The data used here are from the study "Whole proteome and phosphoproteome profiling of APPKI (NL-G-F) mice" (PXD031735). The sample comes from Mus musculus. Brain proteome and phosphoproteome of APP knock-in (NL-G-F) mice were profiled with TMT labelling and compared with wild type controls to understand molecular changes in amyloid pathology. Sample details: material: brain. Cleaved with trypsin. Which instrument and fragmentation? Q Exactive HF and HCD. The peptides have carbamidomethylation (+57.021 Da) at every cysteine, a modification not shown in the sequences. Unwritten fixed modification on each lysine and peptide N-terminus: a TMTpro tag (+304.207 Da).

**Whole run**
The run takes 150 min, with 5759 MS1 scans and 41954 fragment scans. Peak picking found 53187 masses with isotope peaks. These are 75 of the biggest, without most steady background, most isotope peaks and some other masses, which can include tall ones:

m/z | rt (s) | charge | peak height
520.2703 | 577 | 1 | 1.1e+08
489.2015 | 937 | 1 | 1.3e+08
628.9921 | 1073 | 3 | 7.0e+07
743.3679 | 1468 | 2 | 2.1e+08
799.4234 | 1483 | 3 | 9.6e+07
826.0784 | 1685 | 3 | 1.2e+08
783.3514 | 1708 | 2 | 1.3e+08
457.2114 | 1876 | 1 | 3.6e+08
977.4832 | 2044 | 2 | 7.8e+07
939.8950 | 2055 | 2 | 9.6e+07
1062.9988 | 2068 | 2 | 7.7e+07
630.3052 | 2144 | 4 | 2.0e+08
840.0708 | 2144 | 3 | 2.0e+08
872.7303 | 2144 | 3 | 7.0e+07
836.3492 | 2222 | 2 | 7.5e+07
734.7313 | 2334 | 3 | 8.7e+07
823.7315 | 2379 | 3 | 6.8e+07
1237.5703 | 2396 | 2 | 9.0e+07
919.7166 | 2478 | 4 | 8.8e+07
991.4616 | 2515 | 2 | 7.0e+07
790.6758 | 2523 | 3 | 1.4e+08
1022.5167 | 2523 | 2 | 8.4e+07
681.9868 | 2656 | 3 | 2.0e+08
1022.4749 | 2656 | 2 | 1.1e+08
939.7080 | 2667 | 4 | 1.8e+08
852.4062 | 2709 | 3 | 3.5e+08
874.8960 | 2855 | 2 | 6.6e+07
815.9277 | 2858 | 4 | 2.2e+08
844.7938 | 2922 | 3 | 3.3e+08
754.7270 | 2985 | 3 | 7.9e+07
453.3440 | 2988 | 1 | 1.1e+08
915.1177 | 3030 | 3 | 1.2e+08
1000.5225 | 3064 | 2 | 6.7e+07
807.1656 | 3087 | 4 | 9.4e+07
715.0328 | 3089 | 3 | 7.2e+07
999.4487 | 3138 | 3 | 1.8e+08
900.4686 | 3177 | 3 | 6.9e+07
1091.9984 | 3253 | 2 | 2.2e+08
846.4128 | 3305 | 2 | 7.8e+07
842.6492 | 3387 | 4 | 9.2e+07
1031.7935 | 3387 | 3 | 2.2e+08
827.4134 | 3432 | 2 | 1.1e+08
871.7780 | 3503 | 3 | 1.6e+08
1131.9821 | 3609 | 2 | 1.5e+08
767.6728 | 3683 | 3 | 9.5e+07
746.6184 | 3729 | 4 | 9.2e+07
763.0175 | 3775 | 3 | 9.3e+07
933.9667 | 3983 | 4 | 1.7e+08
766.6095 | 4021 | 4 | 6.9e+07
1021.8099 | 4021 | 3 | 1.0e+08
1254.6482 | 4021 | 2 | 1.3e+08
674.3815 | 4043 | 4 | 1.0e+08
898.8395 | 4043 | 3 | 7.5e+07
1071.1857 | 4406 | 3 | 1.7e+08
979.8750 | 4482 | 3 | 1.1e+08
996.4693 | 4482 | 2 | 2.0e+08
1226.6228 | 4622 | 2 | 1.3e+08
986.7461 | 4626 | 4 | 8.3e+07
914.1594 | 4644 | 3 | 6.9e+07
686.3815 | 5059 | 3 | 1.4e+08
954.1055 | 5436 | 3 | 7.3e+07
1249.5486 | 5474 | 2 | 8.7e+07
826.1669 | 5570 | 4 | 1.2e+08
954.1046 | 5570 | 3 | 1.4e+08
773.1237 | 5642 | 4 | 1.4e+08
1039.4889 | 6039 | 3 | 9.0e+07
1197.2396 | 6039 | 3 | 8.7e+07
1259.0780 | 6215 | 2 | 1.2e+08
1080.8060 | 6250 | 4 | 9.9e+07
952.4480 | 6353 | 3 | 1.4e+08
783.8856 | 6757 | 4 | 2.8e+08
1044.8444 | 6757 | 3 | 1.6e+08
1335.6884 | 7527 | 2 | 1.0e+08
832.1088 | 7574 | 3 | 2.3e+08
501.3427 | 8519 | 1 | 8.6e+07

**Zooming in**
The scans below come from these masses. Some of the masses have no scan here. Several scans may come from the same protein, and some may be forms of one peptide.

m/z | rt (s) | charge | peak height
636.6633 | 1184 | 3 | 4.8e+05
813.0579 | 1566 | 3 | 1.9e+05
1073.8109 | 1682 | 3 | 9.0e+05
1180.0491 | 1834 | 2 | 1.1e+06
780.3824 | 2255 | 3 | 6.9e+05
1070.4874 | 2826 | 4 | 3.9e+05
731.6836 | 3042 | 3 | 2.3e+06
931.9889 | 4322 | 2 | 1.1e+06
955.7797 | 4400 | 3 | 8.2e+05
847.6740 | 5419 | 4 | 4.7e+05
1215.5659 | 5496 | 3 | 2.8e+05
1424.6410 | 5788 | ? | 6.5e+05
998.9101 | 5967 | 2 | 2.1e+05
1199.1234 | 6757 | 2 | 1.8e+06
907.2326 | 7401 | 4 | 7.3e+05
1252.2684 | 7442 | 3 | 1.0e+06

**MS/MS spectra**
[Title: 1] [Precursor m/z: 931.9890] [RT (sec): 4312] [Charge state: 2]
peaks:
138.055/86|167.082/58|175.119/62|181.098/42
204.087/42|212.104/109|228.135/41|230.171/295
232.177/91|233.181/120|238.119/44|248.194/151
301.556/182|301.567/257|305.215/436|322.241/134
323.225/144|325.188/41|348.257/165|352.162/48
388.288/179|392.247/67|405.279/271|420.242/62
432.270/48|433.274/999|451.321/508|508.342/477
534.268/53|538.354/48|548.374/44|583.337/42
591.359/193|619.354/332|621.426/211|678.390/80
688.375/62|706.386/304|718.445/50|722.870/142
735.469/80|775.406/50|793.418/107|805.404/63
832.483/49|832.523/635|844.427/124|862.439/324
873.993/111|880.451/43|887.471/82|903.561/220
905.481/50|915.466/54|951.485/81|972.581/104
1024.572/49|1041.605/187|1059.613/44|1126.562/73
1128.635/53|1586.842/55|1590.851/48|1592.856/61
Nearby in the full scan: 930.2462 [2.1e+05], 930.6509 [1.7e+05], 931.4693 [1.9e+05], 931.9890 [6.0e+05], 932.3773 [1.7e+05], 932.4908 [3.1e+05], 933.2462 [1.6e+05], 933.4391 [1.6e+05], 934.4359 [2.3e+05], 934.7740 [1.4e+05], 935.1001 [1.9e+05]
Call: QWSSS(+79.97)APNLGK (98%)
Source protein: Mitogen-activated protein kinase kinase kinase 10 (Map3k10, Q66L42) (or a close relative)
Matched peaks:
  451.321 y1
  508.342 y2
  621.426 y3
  735.469 y4
  832.523 y5
  903.561 y6
  433.274 b1
  619.354 b2
  706.386 b3
  793.418 b4
  718.445 y4-NH3
  972.581 y7-H3PO4
  1059.613 y8-H3PO4
  688.375 b3-H2O
  775.406 b4-H2O
  862.439 b5-H3PO4
  405.279 a1
  591.359 a2
  678.390 a3
  212.104 internal PN
  228.135 internal NL
  325.188 internal PNL
  305.215 cleaved tag

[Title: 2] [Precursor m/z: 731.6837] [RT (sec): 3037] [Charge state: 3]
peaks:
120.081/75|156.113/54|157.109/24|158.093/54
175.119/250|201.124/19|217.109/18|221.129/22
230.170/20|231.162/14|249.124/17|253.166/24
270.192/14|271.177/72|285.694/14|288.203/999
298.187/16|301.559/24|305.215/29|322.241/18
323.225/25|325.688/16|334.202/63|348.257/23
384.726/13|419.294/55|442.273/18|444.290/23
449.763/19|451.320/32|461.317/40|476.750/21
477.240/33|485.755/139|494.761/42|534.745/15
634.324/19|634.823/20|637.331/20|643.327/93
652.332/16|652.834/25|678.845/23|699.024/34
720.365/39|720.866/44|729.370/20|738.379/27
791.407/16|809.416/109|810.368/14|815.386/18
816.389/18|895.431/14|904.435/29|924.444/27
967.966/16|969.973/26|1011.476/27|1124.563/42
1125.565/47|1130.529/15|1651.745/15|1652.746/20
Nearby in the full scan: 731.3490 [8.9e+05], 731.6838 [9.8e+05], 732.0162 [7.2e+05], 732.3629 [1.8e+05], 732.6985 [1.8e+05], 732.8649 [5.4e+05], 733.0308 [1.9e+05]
Call: RHS(+79.97)TSDLSDATFSDIR picked at isotope +1 (95%)
Source protein: Rho GTPase-activating protein 23 (Arhgap23, Q69ZH9)
Matched peaks:
  175.119 y1
  288.203 y2
  637.331 y5
  738.379 y6
  809.416 y7
  924.444 y8
  1011.476 y9
  1124.563 y10
  461.317 b1
  231.162 b1^2
  534.745 b6^2
  157.109 y1-H2O
  158.093 y1-NH3
  270.192 y2-H2O
  271.177 y2-NH3
  720.365 y6-H2O
  791.407 y7-H2O
  334.202 b3-H3PO4^2
  384.726 b4-H3PO4^2
  485.755 b6-H3PO4^2
  643.327 b9-H3PO4^2
  678.845 b10-H3PO4^2
  729.370 b11-H3PO4^2
  201.124 internal LS
  221.129 internal TF-CO
  249.124 internal TF
  120.081 imm. F
  305.215 cleaved tag
  1125.565 y10+i

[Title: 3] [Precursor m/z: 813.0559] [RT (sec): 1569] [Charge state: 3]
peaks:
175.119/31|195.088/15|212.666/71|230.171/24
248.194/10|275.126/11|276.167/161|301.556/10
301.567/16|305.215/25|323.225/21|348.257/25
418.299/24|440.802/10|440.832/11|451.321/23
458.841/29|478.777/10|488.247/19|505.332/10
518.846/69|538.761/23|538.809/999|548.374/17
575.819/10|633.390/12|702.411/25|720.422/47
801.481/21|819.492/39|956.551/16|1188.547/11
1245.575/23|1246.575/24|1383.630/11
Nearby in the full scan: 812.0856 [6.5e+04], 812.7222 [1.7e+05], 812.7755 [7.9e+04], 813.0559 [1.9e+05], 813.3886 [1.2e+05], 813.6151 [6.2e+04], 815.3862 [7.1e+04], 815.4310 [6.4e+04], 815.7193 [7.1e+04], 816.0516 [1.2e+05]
Call: LSQSVHHGASSEGSLS(+79.97)PDTR picked at isotope +1 (55%); alternatively LSQSVHHGASSEGS(+79.97)LSPDTR picked at isotope +1 (15%); alternatively LSQSVHHGASS(+79.97)EGSLSPDTR picked at isotope +1 (15%); alternatively LSQSVHHGAS(+79.97)SEGSLSPDTR picked at isotope +1 (10%)
The site of the modification is ambiguous.
Source protein: Actin-binding protein WASF3 (Wasf3, Q8VHI6)
Matched peaks (first sequence):
  175.119 y1
  276.167 y2
  488.247 y4
  418.299 b1
  505.332 b2
  633.390 b3
  720.422 b4
  819.492 b5
  956.551 b6
  478.777 b6^2
  575.819 b8^2
  1188.547 y12-H3PO4
  1245.575 y13-H3PO4
  702.411 b4-H2O
  801.481 b5-H2O
  305.215 cleaved tag
  1246.575 y13-H3PO4+i

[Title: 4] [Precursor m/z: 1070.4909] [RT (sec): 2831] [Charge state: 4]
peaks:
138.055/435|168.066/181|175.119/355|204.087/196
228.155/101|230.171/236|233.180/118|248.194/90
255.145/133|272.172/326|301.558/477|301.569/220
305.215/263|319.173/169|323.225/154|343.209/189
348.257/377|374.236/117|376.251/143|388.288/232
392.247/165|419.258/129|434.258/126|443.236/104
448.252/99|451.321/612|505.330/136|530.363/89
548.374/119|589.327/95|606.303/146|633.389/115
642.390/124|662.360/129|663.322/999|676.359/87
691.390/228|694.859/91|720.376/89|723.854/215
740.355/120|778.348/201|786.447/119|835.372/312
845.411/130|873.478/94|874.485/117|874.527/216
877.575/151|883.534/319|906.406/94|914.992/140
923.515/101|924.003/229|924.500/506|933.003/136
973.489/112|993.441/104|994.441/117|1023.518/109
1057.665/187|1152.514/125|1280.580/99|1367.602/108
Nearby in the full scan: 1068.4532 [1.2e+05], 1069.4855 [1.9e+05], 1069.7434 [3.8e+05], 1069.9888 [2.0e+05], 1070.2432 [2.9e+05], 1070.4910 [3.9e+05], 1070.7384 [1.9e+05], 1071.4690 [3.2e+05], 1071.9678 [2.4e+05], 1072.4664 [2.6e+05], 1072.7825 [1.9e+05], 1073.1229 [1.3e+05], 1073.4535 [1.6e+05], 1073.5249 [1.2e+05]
Call: ST(+79.97)EQVAAFCRSLHEM(+15.99)SPSDSSPSPQDATSPQLATTR picked at isotope +2 (25%); alternatively STEQVAAFCRSLHEM(+15.99)S(+79.97)PSDSSPSPQDATSPQLATTR picked at isotope +2 (5%); alternatively S(+79.97)TEQVAAFCRSLHEM(+15.99)SPSDSSPSPQDATSPQLATTR picked at isotope +2 (5%); alternatively something else (65%)
The site of the modification is ambiguous.
Source protein: Rho guanine nucleotide exchange factor TIAM1 (Tiam1, Q60610), if the peptide is right
Matched peaks (first sequence):
  175.119 y1
  448.252 y4
  786.447 y7
  873.478 y8
  392.247 b1
  305.215 cleaved tag
  874.485 y8+i

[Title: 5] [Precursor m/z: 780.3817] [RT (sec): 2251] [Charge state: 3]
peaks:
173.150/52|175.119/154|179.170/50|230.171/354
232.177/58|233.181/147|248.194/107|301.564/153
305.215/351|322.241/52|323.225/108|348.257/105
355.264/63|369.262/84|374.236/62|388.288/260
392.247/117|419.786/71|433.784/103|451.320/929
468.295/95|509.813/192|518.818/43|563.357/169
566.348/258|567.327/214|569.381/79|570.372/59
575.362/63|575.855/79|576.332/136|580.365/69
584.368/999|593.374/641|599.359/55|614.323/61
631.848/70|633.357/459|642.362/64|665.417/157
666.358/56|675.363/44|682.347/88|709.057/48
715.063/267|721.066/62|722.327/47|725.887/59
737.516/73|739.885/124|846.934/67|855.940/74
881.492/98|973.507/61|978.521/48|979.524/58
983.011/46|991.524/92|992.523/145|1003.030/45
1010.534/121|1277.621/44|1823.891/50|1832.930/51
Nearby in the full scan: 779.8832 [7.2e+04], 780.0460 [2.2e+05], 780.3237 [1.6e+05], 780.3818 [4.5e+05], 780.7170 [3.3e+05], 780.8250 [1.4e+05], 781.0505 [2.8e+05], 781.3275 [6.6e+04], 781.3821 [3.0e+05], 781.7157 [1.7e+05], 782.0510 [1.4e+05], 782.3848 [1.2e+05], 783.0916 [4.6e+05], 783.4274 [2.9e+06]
Call: KES(+79.97)TDES(+79.97)EVDK (75%); alternatively KES(+79.97)T(+79.97)DESEVDK (20%)
The site of the modification is ambiguous.
Source protein: Leucine-rich repeat-containing protein 7 (Lrrc7, Q80TE7)
Matched peaks (first sequence):
  451.320 y1
  566.348 y2
  665.417 y3
  737.516 b1
  369.262 b1^2
  433.784 b2^2
  992.523 y6-H3PO4
  468.295 b3-H3PO4^2
  518.818 b4-H3PO4^2
  576.332 b5-H3PO4^2
  305.215 cleaved tag

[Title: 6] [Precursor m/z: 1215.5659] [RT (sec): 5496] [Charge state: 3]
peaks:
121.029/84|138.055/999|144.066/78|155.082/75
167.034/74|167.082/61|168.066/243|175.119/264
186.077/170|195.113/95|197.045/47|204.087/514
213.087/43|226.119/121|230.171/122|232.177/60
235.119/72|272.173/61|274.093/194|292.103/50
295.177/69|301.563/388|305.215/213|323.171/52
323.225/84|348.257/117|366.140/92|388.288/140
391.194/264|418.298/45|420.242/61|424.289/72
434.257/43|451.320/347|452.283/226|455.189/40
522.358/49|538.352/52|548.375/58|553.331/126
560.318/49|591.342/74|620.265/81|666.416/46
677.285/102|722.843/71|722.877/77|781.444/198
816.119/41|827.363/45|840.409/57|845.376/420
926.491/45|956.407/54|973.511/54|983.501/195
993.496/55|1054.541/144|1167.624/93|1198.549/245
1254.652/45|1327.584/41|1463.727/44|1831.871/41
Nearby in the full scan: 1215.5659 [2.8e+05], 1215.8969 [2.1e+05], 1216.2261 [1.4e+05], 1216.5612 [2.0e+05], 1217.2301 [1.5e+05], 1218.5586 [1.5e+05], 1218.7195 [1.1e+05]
Call: FTIDSDAISAS(+79.97)S(+79.97)PEKEPQQPAGGGDTDR (85%); alternatively FTIDSDAIS(+79.97)ASS(+79.97)PEKEPQQPAGGGDTDR (10%)
The site of the modification is ambiguous.
Source protein: Rho guanine nucleotide exchange factor TIAM1 (Tiam1, Q60610)
Matched peaks (first sequence):
  175.119 y1
  391.194 y3
  620.265 y6
  677.285 y7
  845.376 y9
  1198.549 y12
  1327.584 y13
  993.496 y16^2
  452.283 b1
  553.331 b2
  666.416 b3
  781.444 b4
  983.501 b6
  1054.541 b7
  1167.624 b8
  1254.652 b9
  827.363 y9-H2O
  956.407 y10-NH3
  424.289 a1
  226.119 internal PAG
  455.189 internal PAGGGD
  305.215 cleaved tag

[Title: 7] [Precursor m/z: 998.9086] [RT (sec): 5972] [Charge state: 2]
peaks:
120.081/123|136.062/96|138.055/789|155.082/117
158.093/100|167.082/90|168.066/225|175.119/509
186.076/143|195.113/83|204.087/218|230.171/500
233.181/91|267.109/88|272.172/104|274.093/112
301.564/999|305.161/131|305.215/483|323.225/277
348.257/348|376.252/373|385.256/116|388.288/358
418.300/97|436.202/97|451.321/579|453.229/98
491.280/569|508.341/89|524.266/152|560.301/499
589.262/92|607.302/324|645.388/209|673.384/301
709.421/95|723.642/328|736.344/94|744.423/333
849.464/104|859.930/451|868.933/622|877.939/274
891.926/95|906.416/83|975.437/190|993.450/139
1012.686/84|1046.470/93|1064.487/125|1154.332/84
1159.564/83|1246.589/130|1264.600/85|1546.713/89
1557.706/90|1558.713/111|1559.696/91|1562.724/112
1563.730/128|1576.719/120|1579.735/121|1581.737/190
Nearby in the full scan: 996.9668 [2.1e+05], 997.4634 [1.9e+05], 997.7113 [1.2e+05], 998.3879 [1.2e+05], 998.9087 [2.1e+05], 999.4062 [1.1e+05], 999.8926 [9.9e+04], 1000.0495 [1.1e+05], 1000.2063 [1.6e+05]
Call: ADS(+79.97)LAS(+79.97)STEM(+15.99)AMFR (40%); alternatively ADS(+79.97)LASS(+79.97)TEM(+15.99)AMFR (40%); alternatively ADS(+79.97)LASST(+79.97)EM(+15.99)AMFR (15%)
The site of the modification is ambiguous.
Source protein: Leucine-rich repeat-containing protein 7 (Lrrc7, Q80TE7)
Matched peaks (first sequence):
  175.119 y1
  453.229 y3
  524.266 y4
  376.252 b1
  491.280 b2
  158.093 y1-NH3
  305.161 y2-NH3
  436.202 y3-NH3
  607.302 y5-CH4SO
  736.344 y6-CH4SO
  560.301 b3-H3PO4
  673.384 b4-H3PO4
  744.423 b5-H3PO4
  348.257 a1
  120.081 imm. F
  305.215 cleaved tag

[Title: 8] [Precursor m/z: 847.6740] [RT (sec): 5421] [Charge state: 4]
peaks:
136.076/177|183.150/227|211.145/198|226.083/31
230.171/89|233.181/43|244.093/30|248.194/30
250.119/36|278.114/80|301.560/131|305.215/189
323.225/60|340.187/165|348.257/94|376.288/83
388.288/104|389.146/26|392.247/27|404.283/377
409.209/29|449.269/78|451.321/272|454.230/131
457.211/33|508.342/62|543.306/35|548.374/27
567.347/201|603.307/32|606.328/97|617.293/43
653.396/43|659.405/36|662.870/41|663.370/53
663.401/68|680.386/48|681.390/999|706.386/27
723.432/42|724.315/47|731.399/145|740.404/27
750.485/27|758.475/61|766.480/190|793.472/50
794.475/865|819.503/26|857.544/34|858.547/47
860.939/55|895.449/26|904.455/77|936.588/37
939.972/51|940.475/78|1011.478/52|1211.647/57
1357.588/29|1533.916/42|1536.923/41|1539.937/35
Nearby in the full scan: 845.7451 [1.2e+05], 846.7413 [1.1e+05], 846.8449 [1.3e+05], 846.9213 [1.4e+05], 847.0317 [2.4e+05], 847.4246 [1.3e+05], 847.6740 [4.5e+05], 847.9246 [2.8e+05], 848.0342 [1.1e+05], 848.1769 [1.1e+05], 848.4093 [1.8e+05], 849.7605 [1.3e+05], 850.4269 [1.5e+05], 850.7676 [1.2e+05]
Call: VYNIPLENYASGSDHLGS(+79.97)HERPDK picked at isotope +1 (98%)
Source protein: Leucine-rich repeat-containing protein 7 (Lrrc7, Q80TE7)
Matched peaks:
  451.321 y1
  663.401 y3
  819.503 y4
  543.306 y6^2
  404.283 b1
  567.347 b2
  681.390 b3
  794.475 b4
  1211.647 y8-H3PO4
  606.328 y8-H3PO4^2
  662.870 y9-H3PO4^2
  731.399 y10-H3PO4^2
  860.939 y13-H3PO4^2
  904.455 y14-H3PO4^2
  939.972 y15-H3PO4^2
  376.288 a1
  653.396 a3
  766.480 a4
  183.150 internal IP-CO
  211.145 internal IP
  226.083 internal EN-H2O
  244.093 internal EN
  250.119 internal YN-CO
  278.114 internal YN
  340.187 internal PLE
  454.230 internal PLEN
  617.293 internal PLENY
  136.076 imm. Y
  305.215 cleaved tag
  663.370 y9-H3PO4^2+i
  940.475 y15-H3PO4^2+i

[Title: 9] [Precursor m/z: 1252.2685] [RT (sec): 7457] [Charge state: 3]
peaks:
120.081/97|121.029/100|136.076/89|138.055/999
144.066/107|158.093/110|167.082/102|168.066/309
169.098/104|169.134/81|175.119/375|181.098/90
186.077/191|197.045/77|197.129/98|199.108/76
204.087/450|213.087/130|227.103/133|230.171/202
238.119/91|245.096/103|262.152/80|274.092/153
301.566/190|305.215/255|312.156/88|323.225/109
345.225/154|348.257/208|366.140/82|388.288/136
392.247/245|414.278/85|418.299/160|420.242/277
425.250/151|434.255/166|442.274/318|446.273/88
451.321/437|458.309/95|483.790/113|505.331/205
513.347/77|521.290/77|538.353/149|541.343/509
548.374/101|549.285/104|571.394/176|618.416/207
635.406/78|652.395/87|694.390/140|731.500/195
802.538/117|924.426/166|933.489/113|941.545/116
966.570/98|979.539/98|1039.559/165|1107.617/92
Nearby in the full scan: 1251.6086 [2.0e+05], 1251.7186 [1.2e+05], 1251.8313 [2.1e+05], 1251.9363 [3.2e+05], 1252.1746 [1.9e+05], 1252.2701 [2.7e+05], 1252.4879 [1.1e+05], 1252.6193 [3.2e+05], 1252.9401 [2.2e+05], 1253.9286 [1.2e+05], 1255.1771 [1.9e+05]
Call: HVPASAVVSSAM(+15.99)NSAPVLGTS(+79.97)PSS(+79.97)PTFTFALSR picked at isotope +1 (15%); alternatively HVPASAVVSS(+79.97)AM(+15.99)NSAPVLGTSPSS(+79.97)PTFTFALSR picked at isotope +1 (10%); alternatively HVPASAVVS(+79.97)SAM(+15.99)NSAPVLGTSPSS(+79.97)PTFTFALSR picked at isotope +1 (10%); alternatively HVPASAVVSSAM(+15.99)NSAPVLGTSPS(+79.97)S(+79.97)PTFTFALSR picked at isotope +1 (5%); alternatively something else (60%)
The site of the modification is ambiguous.
Source protein: Rho GTPase-activating protein 23 (Arhgap23, Q69ZH9), if the peptide is right
Matched peaks (first sequence):
  175.119 y1
  262.152 y2
  446.273 y4
  694.390 y6
  1039.559 y9
  442.274 b1
  541.343 b2
  434.255 b6^2
  966.570 b7
  483.790 b7^2
  158.093 y1-NH3
  425.250 b6-H2O^2
  414.278 a1
  513.347 a2
  120.081 imm. F
  305.215 cleaved tag

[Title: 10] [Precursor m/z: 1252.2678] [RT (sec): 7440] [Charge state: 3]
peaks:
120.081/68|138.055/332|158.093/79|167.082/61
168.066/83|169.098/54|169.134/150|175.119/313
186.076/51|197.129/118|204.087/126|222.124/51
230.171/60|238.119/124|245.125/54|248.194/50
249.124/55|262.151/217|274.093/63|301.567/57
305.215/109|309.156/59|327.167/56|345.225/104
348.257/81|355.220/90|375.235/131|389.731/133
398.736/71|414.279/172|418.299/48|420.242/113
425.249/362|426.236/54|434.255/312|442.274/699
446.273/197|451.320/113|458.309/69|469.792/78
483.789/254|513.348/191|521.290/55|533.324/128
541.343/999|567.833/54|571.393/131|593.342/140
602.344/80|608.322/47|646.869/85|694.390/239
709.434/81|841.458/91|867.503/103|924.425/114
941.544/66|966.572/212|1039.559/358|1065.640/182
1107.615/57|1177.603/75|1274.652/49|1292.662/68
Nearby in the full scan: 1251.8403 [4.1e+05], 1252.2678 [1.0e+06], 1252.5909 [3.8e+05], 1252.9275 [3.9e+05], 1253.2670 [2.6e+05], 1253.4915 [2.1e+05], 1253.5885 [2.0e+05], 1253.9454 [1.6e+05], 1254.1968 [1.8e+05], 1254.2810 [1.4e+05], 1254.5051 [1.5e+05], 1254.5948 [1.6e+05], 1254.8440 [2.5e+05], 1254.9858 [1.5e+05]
Call: HVPASAVVS(+79.97)SAM(+15.99)NSAPVLGTSPSS(+79.97)PTFTFALSR picked at isotope +1 (55%); alternatively HVPASAVVS(+79.97)SAM(+15.99)NSAPVLGTS(+79.97)PSSPTFTFALSR picked at isotope +1 (10%); alternatively HVPASAVVSS(+79.97)AM(+15.99)NSAPVLGTSPSS(+79.97)PTFTFALSR picked at isotope +1 (10%); alternatively HVPASAVVS(+79.97)SAM(+15.99)NSAPVLGTSPS(+79.97)SPTFTFALSR picked at isotope +1 (5%); alternatively something else (20%)
The site of the modification is ambiguous.
Source protein: Rho GTPase-activating protein 23 (Arhgap23, Q69ZH9), if the peptide is right
Matched peaks (first sequence):
  175.119 y1
  262.151 y2
  375.235 y3
  446.273 y4
  593.342 y5
  694.390 y6
  841.458 y7
  1039.559 y9
  442.274 b1
  541.343 b2
  709.434 b4
  355.220 b4^2
  398.736 b5^2
  867.503 b6
  434.255 b6^2
  966.572 b7
  483.789 b7^2
  1065.640 b8
  533.324 b8^2
  158.093 y1-NH3
  245.125 y2-NH3
  1292.662 y12-H3PO4
  389.731 b5-H2O^2
  425.249 b6-H2O^2
  567.833 b9-H3PO4^2
  646.869 b11-H3PO4^2
  414.279 a1
  513.348 a2
  169.098 internal PA
  169.134 internal VP-CO
  197.129 internal VP
  249.124 internal TF
  327.167 internal PASA
  426.236 internal PASAV
  120.081 imm. F
  305.215 cleaved tag

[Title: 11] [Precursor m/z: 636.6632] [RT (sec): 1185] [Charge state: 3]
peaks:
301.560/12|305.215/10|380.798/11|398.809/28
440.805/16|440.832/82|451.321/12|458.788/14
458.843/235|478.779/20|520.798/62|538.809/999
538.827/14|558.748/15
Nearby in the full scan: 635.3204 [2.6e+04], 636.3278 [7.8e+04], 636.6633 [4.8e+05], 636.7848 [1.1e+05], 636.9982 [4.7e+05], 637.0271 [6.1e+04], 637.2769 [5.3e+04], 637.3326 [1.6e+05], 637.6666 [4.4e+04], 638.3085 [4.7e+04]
Call: ERQTS(+79.97)LDNEK (40%); alternatively ERQT(+79.97)SLDNEK (20%); alternatively something else (40%)
The site of the modification is ambiguous.
Source protein: Protein bicaudal D homolog 2 (Bicd2, Q921C5), if the peptide is right
Matched peaks (first sequence):
  451.321 y1
  305.215 cleaved tag

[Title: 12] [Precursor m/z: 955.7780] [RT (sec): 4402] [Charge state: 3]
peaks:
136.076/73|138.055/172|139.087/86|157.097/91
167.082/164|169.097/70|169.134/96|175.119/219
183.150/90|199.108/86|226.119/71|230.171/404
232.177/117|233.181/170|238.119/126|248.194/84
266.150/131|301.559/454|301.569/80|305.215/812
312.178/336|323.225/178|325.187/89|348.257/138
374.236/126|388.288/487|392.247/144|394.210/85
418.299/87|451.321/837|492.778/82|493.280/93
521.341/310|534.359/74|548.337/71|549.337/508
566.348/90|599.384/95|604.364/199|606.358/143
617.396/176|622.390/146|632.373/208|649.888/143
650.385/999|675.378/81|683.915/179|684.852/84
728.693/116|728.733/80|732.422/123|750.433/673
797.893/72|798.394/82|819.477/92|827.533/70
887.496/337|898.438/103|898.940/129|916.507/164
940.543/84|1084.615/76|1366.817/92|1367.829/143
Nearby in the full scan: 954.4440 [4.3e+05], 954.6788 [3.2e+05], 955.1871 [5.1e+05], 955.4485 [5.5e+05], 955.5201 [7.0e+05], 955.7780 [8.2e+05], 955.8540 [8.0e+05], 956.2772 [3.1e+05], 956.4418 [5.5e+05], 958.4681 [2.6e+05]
Call: VGLS(+79.97)PDS(+79.97)PAGDRNSVGSEGSVGSIR picked at isotope +1 (30%); alternatively SEGGS(+79.97)GGNWYAMENSREHVTRR picked at isotope +1 (10%); alternatively VGLS(+79.97)PDSPAGDRNSVGS(+79.97)EGSVGSIR picked at isotope +1 (10%); alternatively VGLSPDS(+79.97)PAGDRNSVGS(+79.97)EGSVGSIR picked at isotope +1 (5%); alternatively something else (45%)
Source protein: Caskin-2 (Caskin2, Q8VHK1), if the peptide is right
Matched peaks (first sequence):
  175.119 y1
  675.378 y7
  305.215 cleaved tag

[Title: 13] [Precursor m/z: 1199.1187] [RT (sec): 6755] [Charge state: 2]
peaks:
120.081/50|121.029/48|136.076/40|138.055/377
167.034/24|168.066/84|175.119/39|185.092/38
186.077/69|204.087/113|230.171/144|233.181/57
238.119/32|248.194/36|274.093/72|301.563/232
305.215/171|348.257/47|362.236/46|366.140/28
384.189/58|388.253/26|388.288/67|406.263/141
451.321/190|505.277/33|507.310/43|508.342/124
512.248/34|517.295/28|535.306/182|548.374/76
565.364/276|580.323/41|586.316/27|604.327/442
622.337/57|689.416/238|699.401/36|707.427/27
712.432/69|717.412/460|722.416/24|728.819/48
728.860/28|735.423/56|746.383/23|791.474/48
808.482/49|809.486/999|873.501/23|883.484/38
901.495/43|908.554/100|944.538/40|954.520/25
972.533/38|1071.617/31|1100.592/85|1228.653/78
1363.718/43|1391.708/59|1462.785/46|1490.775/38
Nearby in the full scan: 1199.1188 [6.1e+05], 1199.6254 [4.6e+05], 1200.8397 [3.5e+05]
Call: TESLPS(+79.97)AQQYVPFGGK (95%)
Source protein: Rho guanine nucleotide exchange factor TIAM1 (Tiam1, Q60610)
Matched peaks:
  451.321 y1
  508.342 y2
  565.364 y3
  712.432 y4
  809.486 y5
  908.554 y6
  1071.617 y7
  406.263 b1
  535.306 b2
  622.337 b3
  735.423 b4
  517.295 b2-H2O
  604.327 b3-H2O
  717.412 b4-H2O
  901.495 b6-H3PO4
  972.533 b7-H3PO4
  1100.592 b8-H3PO4
  1228.653 b9-H3PO4
  1391.708 b10-H3PO4
  1490.775 b11-H3PO4
  507.310 a2
  707.427 a4
  120.081 imm. F
  136.076 imm. Y
  305.215 cleaved tag

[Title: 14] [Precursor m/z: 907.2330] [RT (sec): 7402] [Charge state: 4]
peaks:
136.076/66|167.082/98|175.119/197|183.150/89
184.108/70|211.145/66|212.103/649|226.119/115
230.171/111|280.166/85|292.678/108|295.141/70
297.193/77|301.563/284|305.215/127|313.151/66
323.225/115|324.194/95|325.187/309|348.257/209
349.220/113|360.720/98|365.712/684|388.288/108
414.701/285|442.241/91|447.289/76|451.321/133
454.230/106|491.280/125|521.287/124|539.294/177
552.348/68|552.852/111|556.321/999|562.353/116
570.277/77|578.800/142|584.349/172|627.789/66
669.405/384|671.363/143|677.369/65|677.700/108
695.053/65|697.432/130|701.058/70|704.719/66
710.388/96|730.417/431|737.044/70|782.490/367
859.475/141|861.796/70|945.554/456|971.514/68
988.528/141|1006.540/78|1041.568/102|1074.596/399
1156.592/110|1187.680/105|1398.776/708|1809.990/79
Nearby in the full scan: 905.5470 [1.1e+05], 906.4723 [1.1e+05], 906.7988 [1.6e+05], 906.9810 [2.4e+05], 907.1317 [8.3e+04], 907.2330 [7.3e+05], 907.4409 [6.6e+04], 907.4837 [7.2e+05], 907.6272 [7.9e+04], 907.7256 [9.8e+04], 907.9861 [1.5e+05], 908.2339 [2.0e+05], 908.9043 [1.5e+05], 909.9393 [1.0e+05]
Call: GERT(+79.97)PVDDKEPQSVPNIEYLLPNIGR picked at isotope +1 (99%)
Source protein: Rho GTPase-activating protein 23 (Arhgap23, Q69ZH9)
Matched peaks:
  175.119 y1
  556.321 y5
  669.405 y6
  782.490 y7
  945.554 y8
  1074.596 y9
  1187.680 y10
  1398.776 y12
  1809.990 y16
  491.280 b2
  324.194 b3^2
  414.701 b4^2
  570.277 b7^2
  627.789 b8^2
  442.241 y4-NH3
  539.294 y5-NH3
  730.417 b4-H3PO4
  365.712 b4-H3PO4^2
  1041.568 b7-H3PO4
  521.287 b7-H3PO4^2
  1156.592 b8-H3PO4
  578.800 b8-H3PO4^2
  859.475 b10-H3PO4^2
  183.150 internal LP-CO
  184.108 internal PN-CO
  211.145 internal LP
  212.103 internal PN
  226.119 internal PQ
  295.141 internal PQS-H2O
  313.151 internal PQS
  325.187 internal PNI
  454.230 internal PNIE
  562.353 internal KE
  988.528 internal PVDDKE
  136.076 imm. Y
  305.215 cleaved tag

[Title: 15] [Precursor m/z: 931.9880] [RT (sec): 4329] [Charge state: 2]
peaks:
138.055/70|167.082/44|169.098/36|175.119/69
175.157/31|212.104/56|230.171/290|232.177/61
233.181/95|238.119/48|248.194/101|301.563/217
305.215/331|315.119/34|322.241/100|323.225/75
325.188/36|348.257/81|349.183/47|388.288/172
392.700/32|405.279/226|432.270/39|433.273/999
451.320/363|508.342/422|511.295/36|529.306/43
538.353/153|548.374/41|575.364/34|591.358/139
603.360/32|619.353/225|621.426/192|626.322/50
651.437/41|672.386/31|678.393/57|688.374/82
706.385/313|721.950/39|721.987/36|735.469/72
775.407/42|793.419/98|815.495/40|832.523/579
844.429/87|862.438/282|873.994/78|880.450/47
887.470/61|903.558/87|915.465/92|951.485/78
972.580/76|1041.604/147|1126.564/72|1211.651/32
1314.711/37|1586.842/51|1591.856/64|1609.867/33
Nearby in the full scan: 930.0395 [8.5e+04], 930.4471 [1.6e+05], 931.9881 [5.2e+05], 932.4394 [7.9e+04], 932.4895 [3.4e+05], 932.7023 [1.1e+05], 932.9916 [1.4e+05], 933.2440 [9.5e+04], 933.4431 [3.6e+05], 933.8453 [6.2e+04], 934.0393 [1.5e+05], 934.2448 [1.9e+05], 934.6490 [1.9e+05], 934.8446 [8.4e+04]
Same precursor as scan 1 and at about the same time. The peaks in common include scan 1's b3, b4, y1, y2, y3, y4, y5 and y6.
Call: QWSSS(+79.97)APNLGK (98%)
Source protein: Mitogen-activated protein kinase kinase kinase 10 (Map3k10, Q66L42) (or a close relative)
Matched peaks:
  451.320 y1
  508.342 y2
  621.426 y3
  735.469 y4
  832.523 y5
  903.558 y6
  433.273 b1
  619.353 b2
  706.385 b3
  793.419 b4
  815.495 y5-NH3
  972.580 y7-H3PO4
  688.374 b3-H2O
  775.407 b4-H2O
  862.438 b5-H3PO4
  405.279 a1
  591.358 a2
  678.393 a3
  169.098 internal AP
  212.104 internal PN
  325.188 internal PNL
  305.215 cleaved tag

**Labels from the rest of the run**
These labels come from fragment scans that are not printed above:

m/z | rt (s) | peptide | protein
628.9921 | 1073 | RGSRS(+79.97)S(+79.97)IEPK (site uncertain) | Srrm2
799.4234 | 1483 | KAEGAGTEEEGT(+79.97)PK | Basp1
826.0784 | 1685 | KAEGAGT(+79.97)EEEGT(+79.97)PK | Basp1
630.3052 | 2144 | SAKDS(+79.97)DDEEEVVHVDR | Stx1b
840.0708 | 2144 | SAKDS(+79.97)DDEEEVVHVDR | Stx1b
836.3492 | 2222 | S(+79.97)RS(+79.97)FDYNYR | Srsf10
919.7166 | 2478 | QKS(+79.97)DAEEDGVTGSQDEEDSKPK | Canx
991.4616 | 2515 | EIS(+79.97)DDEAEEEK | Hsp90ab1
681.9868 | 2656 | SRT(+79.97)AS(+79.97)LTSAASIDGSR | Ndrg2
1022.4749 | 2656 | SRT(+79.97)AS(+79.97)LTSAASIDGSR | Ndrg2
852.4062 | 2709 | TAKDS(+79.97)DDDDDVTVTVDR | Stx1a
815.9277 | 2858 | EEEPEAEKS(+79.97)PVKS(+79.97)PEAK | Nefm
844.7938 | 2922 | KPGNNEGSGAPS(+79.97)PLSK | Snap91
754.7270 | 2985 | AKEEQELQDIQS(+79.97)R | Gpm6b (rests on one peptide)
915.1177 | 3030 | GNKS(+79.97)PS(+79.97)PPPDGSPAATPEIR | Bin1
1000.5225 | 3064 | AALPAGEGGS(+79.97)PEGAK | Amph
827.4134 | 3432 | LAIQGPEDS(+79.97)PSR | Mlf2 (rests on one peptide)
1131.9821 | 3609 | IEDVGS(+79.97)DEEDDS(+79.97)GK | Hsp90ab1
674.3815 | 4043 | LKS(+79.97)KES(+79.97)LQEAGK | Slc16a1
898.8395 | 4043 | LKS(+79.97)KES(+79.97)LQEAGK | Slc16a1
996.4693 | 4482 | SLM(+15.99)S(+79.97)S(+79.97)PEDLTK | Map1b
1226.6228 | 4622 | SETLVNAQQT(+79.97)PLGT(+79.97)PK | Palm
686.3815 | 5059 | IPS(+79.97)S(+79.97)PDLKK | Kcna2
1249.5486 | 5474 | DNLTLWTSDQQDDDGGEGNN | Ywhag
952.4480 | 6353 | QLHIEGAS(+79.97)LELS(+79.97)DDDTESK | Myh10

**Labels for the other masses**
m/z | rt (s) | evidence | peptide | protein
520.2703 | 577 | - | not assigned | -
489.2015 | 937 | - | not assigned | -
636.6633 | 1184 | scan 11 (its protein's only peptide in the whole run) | ERQTS(+79.97)LDNEK (only a guess) | Bicd2, if the peptide is right (rests on one peptide)
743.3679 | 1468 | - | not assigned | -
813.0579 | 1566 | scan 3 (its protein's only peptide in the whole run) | LSQSVHHGASSEGSLS(+79.97)PDTR picked at isotope +1 (site uncertain) | Wasf3 (rests on one peptide)
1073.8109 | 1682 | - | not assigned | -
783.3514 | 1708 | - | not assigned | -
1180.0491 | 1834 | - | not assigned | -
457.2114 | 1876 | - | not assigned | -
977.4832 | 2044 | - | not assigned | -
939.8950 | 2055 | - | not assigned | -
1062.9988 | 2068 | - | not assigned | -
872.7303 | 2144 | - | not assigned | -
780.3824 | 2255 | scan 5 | KES(+79.97)TDES(+79.97)EVDK (site uncertain) | Lrrc7
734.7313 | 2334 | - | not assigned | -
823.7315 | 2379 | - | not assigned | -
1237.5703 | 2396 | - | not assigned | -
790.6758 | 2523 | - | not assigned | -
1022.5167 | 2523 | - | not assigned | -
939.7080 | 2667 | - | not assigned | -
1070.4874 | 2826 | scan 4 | ST(+79.97)EQVAAFCRSLHEM(+15.99)SPSDSSPSPQDATSPQLATTR picked at isotope +2 (only a guess) | Tiam1, if the peptide is right
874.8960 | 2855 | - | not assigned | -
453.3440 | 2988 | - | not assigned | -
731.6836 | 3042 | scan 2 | RHS(+79.97)TSDLSDATFSDIR picked at isotope +1 | Arhgap23
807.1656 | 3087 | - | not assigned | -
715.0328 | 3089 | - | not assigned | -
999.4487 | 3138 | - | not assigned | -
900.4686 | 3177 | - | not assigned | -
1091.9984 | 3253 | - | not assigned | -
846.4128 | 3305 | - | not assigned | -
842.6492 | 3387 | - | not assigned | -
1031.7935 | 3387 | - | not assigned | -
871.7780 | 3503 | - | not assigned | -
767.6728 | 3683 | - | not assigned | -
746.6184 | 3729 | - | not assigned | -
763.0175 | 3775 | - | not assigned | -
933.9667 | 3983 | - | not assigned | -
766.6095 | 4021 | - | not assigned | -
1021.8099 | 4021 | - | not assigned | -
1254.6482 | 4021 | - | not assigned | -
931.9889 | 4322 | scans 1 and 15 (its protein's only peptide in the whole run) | QWSSS(+79.97)APNLGK | Map3k10 (or a close relative) (rests on one peptide)
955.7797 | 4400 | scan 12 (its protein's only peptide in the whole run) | VGLS(+79.97)PDS(+79.97)PAGDRNSVGSEGSVGSIR picked at isotope +1 (only a guess) | Caskin2, if the peptide is right (rests on one peptide)
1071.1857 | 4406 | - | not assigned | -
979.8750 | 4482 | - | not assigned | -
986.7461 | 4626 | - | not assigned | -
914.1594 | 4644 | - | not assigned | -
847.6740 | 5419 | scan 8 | VYNIPLENYASGSDHLGS(+79.97)HERPDK picked at isotope +1 | Lrrc7
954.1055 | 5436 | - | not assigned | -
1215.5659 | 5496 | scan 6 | FTIDSDAISAS(+79.97)S(+79.97)PEKEPQQPAGGGDTDR (site uncertain) | Tiam1
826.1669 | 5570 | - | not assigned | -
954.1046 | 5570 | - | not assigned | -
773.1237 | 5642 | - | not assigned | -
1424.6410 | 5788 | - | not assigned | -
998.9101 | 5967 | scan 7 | ADS(+79.97)LAS(+79.97)STEM(+15.99)AMFR (site uncertain) | Lrrc7
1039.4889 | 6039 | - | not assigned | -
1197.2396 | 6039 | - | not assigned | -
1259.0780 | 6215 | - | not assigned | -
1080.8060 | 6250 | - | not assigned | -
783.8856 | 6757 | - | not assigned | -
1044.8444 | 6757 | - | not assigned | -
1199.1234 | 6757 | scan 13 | TESLPS(+79.97)AQQYVPFGGK | Tiam1
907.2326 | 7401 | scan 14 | GERT(+79.97)PVDDKEPQSVPNIEYLLPNIGR picked at isotope +1 | Arhgap23
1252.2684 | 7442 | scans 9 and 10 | HVPASAVVS(+79.97)SAM(+15.99)NSAPVLGTSPSS(+79.97)PTFTFALSR picked at isotope +1 (uncertain) | Arhgap23, if the peptide is right
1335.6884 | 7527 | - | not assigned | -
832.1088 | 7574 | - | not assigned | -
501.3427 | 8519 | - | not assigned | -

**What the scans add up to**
- Scans 2 and 14: 2 peptides of Rho GTPase-activating protein 23 (Arhgap23, Q69ZH9). These scans cover residues 671-686 and 1100-1125 of its 1483 residues. Scans 9 and 10 may belong here too.
- Scans 5, 7 and 8: 3 peptides of Leucine-rich repeat-containing protein 7 (Lrrc7, Q80TE7). These scans cover residues 664-674, 960-983 and 1116-1129 of its 1490 residues.
- Scans 6 and 13: 2 peptides of Rho guanine nucleotide exchange factor TIAM1 (Tiam1, Q60610). These scans cover residues 1405-1420 and 1455-1482 of its 1591 residues. Scan 4 may belong here too.